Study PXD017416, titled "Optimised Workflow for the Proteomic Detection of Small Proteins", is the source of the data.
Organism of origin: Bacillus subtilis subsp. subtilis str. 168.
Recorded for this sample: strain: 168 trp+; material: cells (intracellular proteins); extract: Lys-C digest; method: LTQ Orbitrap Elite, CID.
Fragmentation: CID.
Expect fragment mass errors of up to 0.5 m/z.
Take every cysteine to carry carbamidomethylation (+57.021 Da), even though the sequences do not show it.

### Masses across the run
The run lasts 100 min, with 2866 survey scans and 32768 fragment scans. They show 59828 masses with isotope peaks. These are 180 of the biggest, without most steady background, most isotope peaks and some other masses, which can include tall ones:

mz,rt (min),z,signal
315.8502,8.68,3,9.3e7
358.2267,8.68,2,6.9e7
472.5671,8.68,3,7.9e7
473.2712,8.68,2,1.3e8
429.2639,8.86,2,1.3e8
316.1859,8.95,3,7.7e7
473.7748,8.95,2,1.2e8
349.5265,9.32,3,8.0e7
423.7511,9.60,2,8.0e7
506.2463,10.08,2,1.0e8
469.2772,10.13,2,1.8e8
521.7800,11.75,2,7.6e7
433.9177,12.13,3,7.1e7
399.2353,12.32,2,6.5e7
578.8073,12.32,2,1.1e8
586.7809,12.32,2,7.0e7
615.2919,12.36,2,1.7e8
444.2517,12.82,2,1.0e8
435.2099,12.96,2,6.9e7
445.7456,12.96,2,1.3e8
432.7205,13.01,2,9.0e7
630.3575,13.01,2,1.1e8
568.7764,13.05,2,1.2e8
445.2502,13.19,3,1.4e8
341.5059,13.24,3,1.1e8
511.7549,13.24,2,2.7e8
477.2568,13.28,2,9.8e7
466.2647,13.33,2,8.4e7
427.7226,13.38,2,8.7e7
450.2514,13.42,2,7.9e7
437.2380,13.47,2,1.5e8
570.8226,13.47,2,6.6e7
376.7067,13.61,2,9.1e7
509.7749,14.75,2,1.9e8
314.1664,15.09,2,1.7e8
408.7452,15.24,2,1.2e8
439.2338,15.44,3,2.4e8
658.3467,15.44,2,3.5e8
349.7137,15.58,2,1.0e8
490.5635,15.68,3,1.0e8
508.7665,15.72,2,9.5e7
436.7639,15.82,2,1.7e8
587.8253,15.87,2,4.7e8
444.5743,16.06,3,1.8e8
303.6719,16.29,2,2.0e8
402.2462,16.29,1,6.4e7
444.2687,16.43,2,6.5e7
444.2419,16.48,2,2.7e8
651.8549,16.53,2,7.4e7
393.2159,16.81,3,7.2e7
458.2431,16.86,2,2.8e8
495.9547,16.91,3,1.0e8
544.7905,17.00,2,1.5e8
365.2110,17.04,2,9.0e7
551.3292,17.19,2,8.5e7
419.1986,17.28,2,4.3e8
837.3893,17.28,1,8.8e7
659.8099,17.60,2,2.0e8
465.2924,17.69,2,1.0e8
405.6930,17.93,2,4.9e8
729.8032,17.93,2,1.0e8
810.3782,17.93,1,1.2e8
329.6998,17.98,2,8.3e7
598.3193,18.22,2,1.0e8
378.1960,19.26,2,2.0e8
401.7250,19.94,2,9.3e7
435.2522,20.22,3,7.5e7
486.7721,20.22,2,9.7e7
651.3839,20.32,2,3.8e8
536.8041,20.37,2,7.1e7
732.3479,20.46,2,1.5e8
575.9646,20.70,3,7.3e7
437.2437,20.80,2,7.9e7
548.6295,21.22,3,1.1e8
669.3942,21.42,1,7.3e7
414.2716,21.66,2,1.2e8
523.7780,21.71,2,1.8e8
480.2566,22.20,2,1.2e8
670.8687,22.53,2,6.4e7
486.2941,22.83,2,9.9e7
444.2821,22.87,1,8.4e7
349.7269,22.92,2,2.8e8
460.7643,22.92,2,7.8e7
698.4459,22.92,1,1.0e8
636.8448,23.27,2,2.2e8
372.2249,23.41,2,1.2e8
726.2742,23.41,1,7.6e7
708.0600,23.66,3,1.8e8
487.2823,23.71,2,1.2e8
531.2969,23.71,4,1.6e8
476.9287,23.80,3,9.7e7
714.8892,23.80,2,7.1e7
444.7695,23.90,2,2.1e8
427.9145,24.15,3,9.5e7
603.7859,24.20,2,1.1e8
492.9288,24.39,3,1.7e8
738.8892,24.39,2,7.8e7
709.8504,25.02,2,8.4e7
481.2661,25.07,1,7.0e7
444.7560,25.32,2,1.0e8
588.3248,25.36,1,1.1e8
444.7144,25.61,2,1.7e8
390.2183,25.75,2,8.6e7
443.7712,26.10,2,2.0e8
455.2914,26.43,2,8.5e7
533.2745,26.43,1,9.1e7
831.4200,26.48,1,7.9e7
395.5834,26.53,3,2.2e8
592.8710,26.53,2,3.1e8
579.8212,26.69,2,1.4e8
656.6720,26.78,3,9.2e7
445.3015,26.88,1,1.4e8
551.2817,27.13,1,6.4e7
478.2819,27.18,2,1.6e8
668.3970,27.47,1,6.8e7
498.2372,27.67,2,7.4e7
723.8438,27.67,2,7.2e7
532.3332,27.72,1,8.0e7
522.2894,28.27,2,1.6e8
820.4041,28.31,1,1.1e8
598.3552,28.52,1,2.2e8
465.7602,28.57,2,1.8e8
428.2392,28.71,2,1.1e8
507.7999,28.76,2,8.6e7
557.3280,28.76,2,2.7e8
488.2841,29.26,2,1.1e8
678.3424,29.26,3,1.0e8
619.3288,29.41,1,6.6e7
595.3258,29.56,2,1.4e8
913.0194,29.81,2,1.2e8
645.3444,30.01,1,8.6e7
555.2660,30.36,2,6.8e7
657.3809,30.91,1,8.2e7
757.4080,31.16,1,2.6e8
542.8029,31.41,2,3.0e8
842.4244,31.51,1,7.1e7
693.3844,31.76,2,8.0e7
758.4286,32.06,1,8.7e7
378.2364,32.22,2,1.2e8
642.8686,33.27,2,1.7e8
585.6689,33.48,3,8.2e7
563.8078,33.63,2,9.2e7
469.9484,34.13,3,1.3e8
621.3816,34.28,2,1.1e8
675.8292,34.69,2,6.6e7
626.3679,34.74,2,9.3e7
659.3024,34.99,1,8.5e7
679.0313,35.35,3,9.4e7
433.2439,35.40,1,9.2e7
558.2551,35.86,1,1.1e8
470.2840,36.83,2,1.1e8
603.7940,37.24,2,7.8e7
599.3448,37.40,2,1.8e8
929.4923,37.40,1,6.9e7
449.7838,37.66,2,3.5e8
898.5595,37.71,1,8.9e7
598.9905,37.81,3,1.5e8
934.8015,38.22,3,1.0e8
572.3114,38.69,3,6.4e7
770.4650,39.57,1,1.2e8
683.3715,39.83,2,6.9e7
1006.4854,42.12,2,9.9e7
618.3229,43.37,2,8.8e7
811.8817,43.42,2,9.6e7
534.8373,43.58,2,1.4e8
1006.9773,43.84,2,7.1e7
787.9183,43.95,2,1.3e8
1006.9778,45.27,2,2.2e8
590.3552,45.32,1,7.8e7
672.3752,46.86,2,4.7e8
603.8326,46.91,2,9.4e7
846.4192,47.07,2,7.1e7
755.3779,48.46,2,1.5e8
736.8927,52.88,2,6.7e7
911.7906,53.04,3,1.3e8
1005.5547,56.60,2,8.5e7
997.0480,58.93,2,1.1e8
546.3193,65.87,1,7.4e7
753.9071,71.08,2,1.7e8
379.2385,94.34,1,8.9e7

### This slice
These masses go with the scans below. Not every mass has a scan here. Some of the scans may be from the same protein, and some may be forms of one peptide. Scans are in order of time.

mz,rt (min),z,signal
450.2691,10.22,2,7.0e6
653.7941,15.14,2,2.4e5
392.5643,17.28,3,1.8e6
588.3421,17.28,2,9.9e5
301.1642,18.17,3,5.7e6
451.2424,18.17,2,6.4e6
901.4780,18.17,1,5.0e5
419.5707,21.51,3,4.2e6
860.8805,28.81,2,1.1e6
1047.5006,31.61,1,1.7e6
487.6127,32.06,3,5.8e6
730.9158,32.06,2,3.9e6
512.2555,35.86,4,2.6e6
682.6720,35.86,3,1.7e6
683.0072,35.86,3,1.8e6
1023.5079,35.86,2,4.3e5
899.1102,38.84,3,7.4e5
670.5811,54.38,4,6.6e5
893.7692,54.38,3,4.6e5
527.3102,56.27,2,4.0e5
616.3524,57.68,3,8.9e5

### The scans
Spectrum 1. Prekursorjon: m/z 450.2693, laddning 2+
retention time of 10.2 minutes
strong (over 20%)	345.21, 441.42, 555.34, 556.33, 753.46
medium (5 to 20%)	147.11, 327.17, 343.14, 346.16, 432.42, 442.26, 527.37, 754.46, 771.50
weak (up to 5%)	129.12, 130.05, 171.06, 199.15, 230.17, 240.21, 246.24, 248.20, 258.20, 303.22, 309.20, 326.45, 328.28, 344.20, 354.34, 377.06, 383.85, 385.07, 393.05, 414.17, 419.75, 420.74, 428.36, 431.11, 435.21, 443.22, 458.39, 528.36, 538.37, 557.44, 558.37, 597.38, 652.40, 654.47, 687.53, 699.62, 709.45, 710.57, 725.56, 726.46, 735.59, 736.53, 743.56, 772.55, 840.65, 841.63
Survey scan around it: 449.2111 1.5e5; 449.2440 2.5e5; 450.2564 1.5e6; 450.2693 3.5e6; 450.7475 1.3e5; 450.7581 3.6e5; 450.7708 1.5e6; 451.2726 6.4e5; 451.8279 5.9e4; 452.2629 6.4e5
Candidates: {"RGEVLPTK": "confident"}
Peaks accounted for: 147.11 (y1) | 230.17 (y2-H2O) | 248.20 (y2) | 327.17 (y3-H2O) | 343.14 (b3) | 345.21 (y3) | 441.42 (precursor-H2O++) | 527.37 (a5) | 538.37 (b5-NH3) | 555.34 (b5) | 556.33 (b5 iso1) | 652.40 (b6) | 743.56 (y7) | 753.46 (b7) | 754.46 (b7 iso1)

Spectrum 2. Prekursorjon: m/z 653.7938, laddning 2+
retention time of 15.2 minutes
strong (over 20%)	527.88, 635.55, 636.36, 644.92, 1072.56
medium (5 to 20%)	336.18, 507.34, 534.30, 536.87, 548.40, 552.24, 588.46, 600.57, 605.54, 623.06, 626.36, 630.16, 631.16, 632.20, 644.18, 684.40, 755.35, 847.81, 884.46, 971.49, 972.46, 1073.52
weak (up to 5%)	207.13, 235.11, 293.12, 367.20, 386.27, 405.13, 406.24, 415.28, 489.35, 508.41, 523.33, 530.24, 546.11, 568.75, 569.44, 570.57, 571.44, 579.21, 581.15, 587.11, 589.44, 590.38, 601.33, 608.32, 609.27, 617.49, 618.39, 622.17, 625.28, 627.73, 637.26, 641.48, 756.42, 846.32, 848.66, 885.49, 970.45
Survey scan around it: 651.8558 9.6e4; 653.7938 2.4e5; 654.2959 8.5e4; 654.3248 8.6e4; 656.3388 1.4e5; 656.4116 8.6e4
Candidates: {"YATSEADTTYGK": "confident"}
Peaks accounted for: 207.13 (a2) | 235.11 (b2) | 336.18 (b3) | 367.20 (y3) | 405.13 (b4-H2O) | 527.88 (y10-H2O++) | 534.30 (b5-H2O) | 536.87 (y10++) | 552.24 (b5) | 569.44 (y5) | 644.92 (precursor-H2O++) | 684.40 (y6) | 755.35 (y7) | 756.42 (y7 iso1) | 884.46 (y8) | 885.49 (y8 iso1) | 971.49 (y9) | 972.46 (y9 iso1) | 1072.56 (y10) | 1073.52 (y10 iso1)

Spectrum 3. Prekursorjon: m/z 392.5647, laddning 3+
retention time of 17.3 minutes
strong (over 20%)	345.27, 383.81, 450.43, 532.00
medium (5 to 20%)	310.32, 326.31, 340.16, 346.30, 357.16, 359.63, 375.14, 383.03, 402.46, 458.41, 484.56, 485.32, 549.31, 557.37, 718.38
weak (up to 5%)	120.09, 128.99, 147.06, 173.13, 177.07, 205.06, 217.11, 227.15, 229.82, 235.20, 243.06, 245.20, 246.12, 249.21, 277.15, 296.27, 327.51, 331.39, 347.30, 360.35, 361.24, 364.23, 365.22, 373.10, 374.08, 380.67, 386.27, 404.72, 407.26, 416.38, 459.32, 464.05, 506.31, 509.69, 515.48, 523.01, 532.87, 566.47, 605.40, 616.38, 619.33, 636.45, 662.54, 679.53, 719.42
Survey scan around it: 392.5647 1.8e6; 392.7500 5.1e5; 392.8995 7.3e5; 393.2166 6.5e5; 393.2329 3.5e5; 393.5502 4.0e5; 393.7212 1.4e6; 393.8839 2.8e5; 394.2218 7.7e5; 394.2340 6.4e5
Against scan 1, the neutral mass is about 276.15 Da heavier. The peaks in common include that scan's y1 and y3. Shifted by that mass: that scan's b3 to 619.33 (b5 here).
Candidates: {"IYRGEVLPTK": "confident"}
Peaks accounted for: 147.06 (y1) | 249.21 (a2) | 277.15 (b2) | 310.32 (b5++) | 345.27 (y3) | 450.43 (y8++) | 458.41 (y4) | 459.32 (y4 iso1) | 515.48 (b9++) | 532.00 (y9++) | 557.37 (y5) | 619.33 (b5) | 718.38 (b6) | 719.42 (b6 iso1)

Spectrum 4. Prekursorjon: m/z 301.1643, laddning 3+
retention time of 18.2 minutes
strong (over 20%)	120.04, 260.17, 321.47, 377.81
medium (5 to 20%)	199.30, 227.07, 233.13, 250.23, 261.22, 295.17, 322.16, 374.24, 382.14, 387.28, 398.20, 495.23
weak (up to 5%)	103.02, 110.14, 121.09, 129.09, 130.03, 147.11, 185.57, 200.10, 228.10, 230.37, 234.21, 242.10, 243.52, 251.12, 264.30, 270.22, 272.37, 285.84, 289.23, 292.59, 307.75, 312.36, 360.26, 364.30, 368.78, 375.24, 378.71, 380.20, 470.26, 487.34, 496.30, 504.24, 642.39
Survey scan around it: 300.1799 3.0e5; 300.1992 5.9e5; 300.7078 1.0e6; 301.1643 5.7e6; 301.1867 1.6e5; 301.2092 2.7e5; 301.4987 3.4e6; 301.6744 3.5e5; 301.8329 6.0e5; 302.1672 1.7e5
Candidates: {"FLHEDLK": "confident"}
Peaks accounted for: 120.04 (immonium F) | 129.09 (y1-H2O) | 147.11 (y1) | 233.13 (a2) | 260.17 (y2) | 321.47 (y5++ or b5++) | 377.81 (y6++) | 398.20 (b3) | 504.24 (y4)

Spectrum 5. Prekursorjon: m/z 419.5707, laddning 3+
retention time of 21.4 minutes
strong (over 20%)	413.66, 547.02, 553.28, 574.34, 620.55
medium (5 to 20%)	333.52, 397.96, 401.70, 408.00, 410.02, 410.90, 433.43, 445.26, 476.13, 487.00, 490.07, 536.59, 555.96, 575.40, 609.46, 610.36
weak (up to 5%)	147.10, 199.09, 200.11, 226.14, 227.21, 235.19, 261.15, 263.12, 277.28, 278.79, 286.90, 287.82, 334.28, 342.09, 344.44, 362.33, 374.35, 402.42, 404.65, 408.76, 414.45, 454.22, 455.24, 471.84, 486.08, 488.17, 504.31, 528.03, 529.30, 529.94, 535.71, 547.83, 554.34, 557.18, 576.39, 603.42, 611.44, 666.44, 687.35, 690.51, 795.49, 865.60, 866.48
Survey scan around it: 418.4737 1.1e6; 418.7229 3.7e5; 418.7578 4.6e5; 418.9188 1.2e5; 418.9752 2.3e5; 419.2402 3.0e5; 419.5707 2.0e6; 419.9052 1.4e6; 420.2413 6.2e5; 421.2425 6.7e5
Candidates: {"DYIKAIRSYK": "possible"}
Peaks accounted for: 147.10 (y1) | 333.52 (y5++) | 413.66 (precursor-H2O+++) | 433.43 (y7++) | 490.07 (y8++) | 547.02 (b9-H2O++) | 553.28 (y4) | 554.34 (y4 iso1) | 555.96 (b9++) | 666.44 (y5) | 865.60 (y7) | 866.48 (y7 iso1)

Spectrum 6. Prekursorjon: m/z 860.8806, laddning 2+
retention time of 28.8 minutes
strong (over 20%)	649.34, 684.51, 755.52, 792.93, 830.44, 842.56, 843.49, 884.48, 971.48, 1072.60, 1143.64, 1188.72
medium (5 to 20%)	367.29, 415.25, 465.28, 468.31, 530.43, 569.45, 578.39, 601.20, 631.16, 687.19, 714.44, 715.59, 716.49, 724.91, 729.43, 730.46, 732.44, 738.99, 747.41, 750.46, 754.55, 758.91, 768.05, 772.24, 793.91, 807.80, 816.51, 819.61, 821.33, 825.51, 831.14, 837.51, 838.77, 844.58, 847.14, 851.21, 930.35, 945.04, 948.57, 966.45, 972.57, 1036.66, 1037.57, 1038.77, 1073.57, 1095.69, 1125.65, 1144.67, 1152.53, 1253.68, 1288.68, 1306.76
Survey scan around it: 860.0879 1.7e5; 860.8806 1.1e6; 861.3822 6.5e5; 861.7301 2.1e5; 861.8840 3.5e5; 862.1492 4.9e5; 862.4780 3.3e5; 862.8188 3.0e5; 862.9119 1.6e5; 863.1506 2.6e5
Against scan 2, the neutral mass is about 414.17 Da heavier. Shared peaks include that scan's y3, y5, y6, y7, y8, y9 and y10. Shifted by that mass: scan 2's b2 to 649.34 (b6 here), b3 to 750.46 (b7 here), b5 to 966.45 (b9 here).
Candidates: {"ADIDYATSEADTTYGK": "confident"}
Peaks accounted for: 367.29 (y3) | 415.25 (b4) | 468.31 (y4) | 569.45 (y5) | 578.39 (b5) | 649.34 (b6) | 684.51 (y6) | 732.44 (b7-H2O) | 750.46 (b7) | 755.52 (y7) | 768.05 (y14++) | 816.51 (y15-H2O++) | 819.61 (b8-H2O) | 825.51 (y15++) | 837.51 (b8) | 884.48 (y8) | 948.57 (b9-H2O) | 966.45 (b9) | 971.48 (y9) | 972.57 (y9 iso1) | 1037.57 (b10) | 1072.60 (y10) | 1073.57 (y10 iso1) | 1125.65 (y11-H2O) | 1143.64 (y11) | 1144.67 (y11 iso1) | 1152.53 (b11) | 1253.68 (b12) | 1288.68 (y12-H2O) | 1306.76 (y12)

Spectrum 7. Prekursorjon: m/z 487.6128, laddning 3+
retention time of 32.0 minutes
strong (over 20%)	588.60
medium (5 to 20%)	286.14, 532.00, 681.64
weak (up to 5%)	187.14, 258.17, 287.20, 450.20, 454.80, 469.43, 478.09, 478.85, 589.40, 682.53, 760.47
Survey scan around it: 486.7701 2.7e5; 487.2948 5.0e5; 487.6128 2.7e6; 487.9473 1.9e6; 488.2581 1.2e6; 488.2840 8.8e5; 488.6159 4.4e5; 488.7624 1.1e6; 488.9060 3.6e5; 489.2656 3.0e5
Candidates: {"VWIYRGEVLPTK": "probable"}
Peaks accounted for: 258.17 (a2) | 286.14 (b2) | 532.00 (y9++) | 588.60 (y10++) | 681.64 (y11++)

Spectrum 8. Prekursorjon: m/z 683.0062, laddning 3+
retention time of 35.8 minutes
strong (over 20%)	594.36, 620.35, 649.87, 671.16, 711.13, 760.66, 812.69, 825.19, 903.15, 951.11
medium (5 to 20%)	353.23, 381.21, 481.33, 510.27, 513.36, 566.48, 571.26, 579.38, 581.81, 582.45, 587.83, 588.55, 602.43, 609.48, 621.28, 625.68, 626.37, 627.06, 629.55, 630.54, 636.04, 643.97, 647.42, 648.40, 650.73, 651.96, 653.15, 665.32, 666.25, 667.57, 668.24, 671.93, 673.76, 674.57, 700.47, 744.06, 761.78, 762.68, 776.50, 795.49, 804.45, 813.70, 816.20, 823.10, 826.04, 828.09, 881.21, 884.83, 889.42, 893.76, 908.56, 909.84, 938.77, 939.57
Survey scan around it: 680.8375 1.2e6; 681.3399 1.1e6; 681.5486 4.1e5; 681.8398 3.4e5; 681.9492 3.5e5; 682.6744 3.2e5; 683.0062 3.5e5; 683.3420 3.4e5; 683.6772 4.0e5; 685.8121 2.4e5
Candidates: {"VADHTFSRNELESWLNK with an M+1 precursor": "probable"}
Peaks accounted for: 579.38 (b10++) | 636.04 (b11++ or y10-H2O++) | 647.42 (y5) | 671.16 (b6) | 700.47 (b12++) | 744.06 (b13++) | 776.50 (y6) | 812.69 (y13++) | 881.21 (y14++) | 889.42 (y7) | 893.76 (b15++) | 938.77 (y15++)

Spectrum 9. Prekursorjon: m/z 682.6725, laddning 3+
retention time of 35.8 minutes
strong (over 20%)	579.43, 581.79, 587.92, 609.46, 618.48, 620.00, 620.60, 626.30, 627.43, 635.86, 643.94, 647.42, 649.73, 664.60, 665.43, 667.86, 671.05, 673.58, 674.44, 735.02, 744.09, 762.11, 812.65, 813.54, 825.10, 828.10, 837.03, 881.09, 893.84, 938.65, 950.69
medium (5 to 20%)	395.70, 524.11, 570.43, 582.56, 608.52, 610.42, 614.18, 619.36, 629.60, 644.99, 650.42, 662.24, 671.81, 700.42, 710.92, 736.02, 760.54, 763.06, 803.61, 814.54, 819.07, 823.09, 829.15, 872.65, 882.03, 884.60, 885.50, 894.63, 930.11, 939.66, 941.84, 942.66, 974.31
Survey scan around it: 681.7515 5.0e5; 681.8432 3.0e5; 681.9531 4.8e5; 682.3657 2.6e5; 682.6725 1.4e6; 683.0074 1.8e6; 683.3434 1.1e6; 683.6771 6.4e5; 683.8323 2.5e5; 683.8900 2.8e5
Candidates: {"VADHTFSRNELESWLNK": "confident"}
Peaks accounted for: 524.11 (b5) | 579.43 (b10++) | 587.92 (y14+++) | 626.30 (y15+++) | 635.86 (b11++ or y10-H2O++) | 647.42 (y5) | 649.73 (y16+++) | 700.42 (b12++) | 744.09 (b13++) | 762.11 (y12++) | 812.65 (y13++) | 837.03 (b14++) | 881.09 (y14++) | 938.65 (y15++) | 950.69 (b16++) | 974.31 (y16++)

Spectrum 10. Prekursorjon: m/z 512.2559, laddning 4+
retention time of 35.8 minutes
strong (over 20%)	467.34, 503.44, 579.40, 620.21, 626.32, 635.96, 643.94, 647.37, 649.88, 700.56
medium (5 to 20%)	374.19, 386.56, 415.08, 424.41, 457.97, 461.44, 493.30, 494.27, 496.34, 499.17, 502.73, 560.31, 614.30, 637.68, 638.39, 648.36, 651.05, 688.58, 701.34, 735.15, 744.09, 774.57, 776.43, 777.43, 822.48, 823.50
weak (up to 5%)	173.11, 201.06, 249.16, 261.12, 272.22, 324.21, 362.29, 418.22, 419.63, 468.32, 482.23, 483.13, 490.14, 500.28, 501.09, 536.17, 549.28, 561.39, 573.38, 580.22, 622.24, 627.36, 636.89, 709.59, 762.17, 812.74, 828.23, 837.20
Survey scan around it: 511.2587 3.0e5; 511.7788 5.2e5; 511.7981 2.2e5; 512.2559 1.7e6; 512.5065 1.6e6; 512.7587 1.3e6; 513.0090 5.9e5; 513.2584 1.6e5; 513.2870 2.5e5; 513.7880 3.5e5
Same neutral mass as scan 9, in a different charge state and at about the same time. The peaks in common include scan 9's b10++, b12++, b13++, y5, y15+++ and y16+++.
Candidates: {"VADHTFSRNELESWLNK": "confident"}
Peaks accounted for: 261.12 (y2) | 374.19 (y3) | 424.41 (b11+++ or y10-H2O+++) | 467.34 (b12+++) | 560.31 (y4) | 561.39 (y4 iso1) | 579.40 (b10++) | 626.32 (y15+++) | 635.96 (b11++) | 647.37 (y5) | 648.36 (y5 iso1) | 649.88 (y16+++) | 688.58 (y11++) | 700.56 (b12++) | 744.09 (b13++) | 776.43 (y6) | 777.43 (y6 iso1)

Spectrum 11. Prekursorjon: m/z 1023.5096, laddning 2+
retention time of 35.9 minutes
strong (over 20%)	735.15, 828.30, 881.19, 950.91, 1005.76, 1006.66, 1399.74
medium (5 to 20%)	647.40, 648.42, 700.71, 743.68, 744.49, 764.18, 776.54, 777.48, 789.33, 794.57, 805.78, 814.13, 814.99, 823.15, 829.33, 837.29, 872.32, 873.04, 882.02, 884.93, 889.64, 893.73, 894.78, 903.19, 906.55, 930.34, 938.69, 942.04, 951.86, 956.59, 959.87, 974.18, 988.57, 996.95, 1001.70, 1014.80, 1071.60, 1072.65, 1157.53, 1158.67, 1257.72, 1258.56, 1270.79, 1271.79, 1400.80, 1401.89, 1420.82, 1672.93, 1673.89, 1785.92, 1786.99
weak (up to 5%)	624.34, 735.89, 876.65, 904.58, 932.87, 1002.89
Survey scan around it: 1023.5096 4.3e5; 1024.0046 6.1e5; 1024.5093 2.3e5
The same neutral mass as scan 9, at another charge and at about the same time. Shared peaks include that scan's b14++, y5, y14++, y15++ and y16++.
Candidates: {"VADHTFSRNELESWLNK": "confident"}
Peaks accounted for: 647.40 (y5) | 648.42 (y5 iso1) | 776.54 (y6) | 837.29 (b14++) | 881.19 (y14++) | 889.64 (y7) | 893.73 (b15++) | 938.69 (y15++) | 974.18 (y16++) | 1001.70 (y8-NH3) | 1002.89 (y8-NH3 iso1) | 1014.80 (precursor-H2O++) | 1157.53 (b10) | 1270.79 (b11 or y10-H2O) | 1399.74 (b12) | 1400.80 (b12 iso1) | 1672.93 (b14) | 1673.89 (b14 iso1) | 1785.92 (b15) | 1786.99 (b15 iso1)

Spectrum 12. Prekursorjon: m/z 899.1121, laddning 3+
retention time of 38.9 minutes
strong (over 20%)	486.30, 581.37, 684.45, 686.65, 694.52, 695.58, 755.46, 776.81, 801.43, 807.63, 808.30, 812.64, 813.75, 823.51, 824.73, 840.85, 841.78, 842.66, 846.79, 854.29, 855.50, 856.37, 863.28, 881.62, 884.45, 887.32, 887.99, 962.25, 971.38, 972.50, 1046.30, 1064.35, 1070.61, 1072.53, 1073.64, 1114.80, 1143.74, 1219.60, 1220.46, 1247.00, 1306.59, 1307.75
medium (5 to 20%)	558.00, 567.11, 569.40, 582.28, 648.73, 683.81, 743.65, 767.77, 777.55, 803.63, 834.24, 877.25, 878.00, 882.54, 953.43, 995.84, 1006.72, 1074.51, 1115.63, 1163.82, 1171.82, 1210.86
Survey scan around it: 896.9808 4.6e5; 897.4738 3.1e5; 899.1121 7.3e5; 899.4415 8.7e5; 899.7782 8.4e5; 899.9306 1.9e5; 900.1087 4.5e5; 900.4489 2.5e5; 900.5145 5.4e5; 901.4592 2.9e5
Relative to scan 6, the neutral mass is about 974.57 Da heavier. Shared peaks include that scan's y5, y6, y7, y8, y9, y10 and y12.
Candidates: {"GTVPLHTLRADIDYATSEADTTYGK": "confident"}
Peaks accounted for: 486.30 (y9++) | 569.40 (y5) | 581.37 (b11++) | 684.45 (y6) | 695.58 (b13++) | 743.65 (y20+++ or b21+++) | 755.46 (y7) | 767.77 (y14++ or b14-H2O++) | 776.81 (b14++) | 801.43 (b8-H2O) | 803.63 (b15-H2O++) | 812.64 (b15++) | 813.75 (y22+++) | 846.79 (y23+++) | 863.28 (b16++) | 884.45 (y8) | 953.43 (y9-H2O) | 962.25 (b18-H2O++) | 971.38 (y9) | 972.50 (y9 iso1) | 995.84 (y18++) | 1006.72 (b19++) | 1046.30 (y19++) | 1064.35 (b20++) | 1072.53 (y10) | 1073.64 (y10 iso1) | 1114.80 (y20++ or b21++) | 1143.74 (y11 or b11-H2O) | 1219.60 (y22++) | 1247.00 (b23++) | 1306.59 (y12) | 1307.75 (y12 iso1)

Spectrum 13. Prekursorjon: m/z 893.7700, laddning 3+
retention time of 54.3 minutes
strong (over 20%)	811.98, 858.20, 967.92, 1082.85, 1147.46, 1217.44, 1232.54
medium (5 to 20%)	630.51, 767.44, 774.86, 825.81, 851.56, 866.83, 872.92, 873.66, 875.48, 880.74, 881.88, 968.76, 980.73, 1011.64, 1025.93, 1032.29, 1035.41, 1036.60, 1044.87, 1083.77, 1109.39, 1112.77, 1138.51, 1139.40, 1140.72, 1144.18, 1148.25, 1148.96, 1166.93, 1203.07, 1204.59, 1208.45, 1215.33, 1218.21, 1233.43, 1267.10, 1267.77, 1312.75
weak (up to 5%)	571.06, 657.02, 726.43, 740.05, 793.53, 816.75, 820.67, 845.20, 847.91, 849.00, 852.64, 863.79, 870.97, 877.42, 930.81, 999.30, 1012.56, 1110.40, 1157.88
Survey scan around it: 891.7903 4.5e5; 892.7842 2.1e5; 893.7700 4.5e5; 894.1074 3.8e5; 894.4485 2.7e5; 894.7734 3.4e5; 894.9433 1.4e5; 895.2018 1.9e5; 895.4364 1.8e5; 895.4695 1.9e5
Candidates: {"FVTDEEVDRLYGDEMLHLLQEK": "confident"}
Peaks accounted for: 630.51 (y5) | 657.02 (y11++) | 767.44 (y6) | 811.98 (y20+++) | 872.92 (y14++) | 880.74 (y7) | 1011.64 (y8) | 1012.56 (y8 iso1) | 1044.87 (y17++) | 1109.39 (y18++) | 1138.51 (b19++) | 1140.72 (y9) | 1166.93 (y19++) | 1203.07 (b20++) | 1204.59 (b10) | 1217.44 (y20++) | 1267.10 (b21++ or y21++) | 1312.75 (y11)

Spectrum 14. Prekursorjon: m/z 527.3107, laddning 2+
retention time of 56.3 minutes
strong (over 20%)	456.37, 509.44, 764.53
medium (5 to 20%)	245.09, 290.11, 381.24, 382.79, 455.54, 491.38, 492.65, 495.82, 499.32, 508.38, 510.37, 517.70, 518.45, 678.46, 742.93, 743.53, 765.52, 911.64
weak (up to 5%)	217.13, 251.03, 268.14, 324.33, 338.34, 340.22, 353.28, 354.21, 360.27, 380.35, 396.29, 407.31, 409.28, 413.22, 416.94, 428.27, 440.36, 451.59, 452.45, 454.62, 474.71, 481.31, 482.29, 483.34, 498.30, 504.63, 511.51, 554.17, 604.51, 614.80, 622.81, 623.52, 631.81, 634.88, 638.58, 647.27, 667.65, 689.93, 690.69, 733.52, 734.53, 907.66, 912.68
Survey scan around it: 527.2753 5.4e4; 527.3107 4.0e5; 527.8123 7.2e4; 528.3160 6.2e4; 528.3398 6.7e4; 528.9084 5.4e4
Candidates: {"AAFPLFFIK": "confident"}
Peaks accounted for: 290.11 (b3) | 382.79 (y6++) | 407.31 (y3) | 456.37 (y7++) | 518.45 (precursor-H2O++) | 647.27 (b6) | 764.53 (y6) | 765.52 (y6 iso1) | 907.66 (b8) | 911.64 (y7) | 912.68 (y7 iso1)

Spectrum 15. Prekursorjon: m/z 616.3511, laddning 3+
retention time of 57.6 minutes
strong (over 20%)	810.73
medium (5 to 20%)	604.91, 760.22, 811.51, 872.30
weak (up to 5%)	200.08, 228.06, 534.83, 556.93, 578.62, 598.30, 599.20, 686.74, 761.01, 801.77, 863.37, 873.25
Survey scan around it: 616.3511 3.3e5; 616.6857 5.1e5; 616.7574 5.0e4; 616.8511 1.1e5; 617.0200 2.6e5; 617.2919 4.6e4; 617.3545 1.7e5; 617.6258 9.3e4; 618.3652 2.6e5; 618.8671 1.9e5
Candidates: {"NITFQPFVEEIIRLK": "possible"}
Peaks accounted for: 200.08 (a2) | 228.06 (b2) | 578.62 (y14+++) | 686.74 (y11++) | 760.22 (y12++) | 810.73 (y13++)

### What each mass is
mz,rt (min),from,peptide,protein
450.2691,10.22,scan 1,RGEVLPTK,rpsC
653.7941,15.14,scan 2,YATSEADTTYGK,rpsC
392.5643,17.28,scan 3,IYRGEVLPTK,rpsC
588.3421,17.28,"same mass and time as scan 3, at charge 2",IYRGEVLPTK,rpsC
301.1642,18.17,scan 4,FLHEDLK,rpsC
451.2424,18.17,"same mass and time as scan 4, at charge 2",FLHEDLK,rpsC
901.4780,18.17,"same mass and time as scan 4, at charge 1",FLHEDLK,rpsC
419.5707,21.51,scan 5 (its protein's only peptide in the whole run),DYIKAIRSYK (uncertain),"Tetratricopeptide repeat protein (A0AC61Z1S8), if the peptide is right (rests on one peptide)"
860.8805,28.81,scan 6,ADIDYATSEADTTYGK,rpsC
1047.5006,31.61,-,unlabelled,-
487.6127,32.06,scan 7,VWIYRGEVLPTK,rpsC
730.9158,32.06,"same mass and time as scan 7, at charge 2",VWIYRGEVLPTK,rpsC
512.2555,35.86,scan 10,VADHTFSRNELESWLNK,aroB
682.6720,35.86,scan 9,VADHTFSRNELESWLNK,aroB
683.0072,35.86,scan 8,VADHTFSRNELESWLNK with an M+1 precursor,aroB
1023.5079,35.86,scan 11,VADHTFSRNELESWLNK,aroB
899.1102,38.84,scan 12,GTVPLHTLRADIDYATSEADTTYGK,rpsC
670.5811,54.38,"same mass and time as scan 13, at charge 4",FVTDEEVDRLYGDEMLHLLQEK,aroB
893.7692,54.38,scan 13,FVTDEEVDRLYGDEMLHLLQEK,aroB
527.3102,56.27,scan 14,AAFPLFFIK,rnhA
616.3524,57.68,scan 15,NITFQPFVEEIIRLK (uncertain),"rnhA, if the peptide is right"

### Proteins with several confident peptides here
- Scans 1, 2, 3, 4, 6, 7 and 12: 7 peptides of Small ribosomal subunit protein uS3 (rpsC, P21465). These scans cover residues 31-37, 170-194 and 199-210 of its 218 residues.
- Scans 8, 9, 10, 11 and 13: 2 peptides of 3-dehydroquinate synthase (aroB, P31102). These scans cover residues 41-62 and 339-355 of its 362 residues.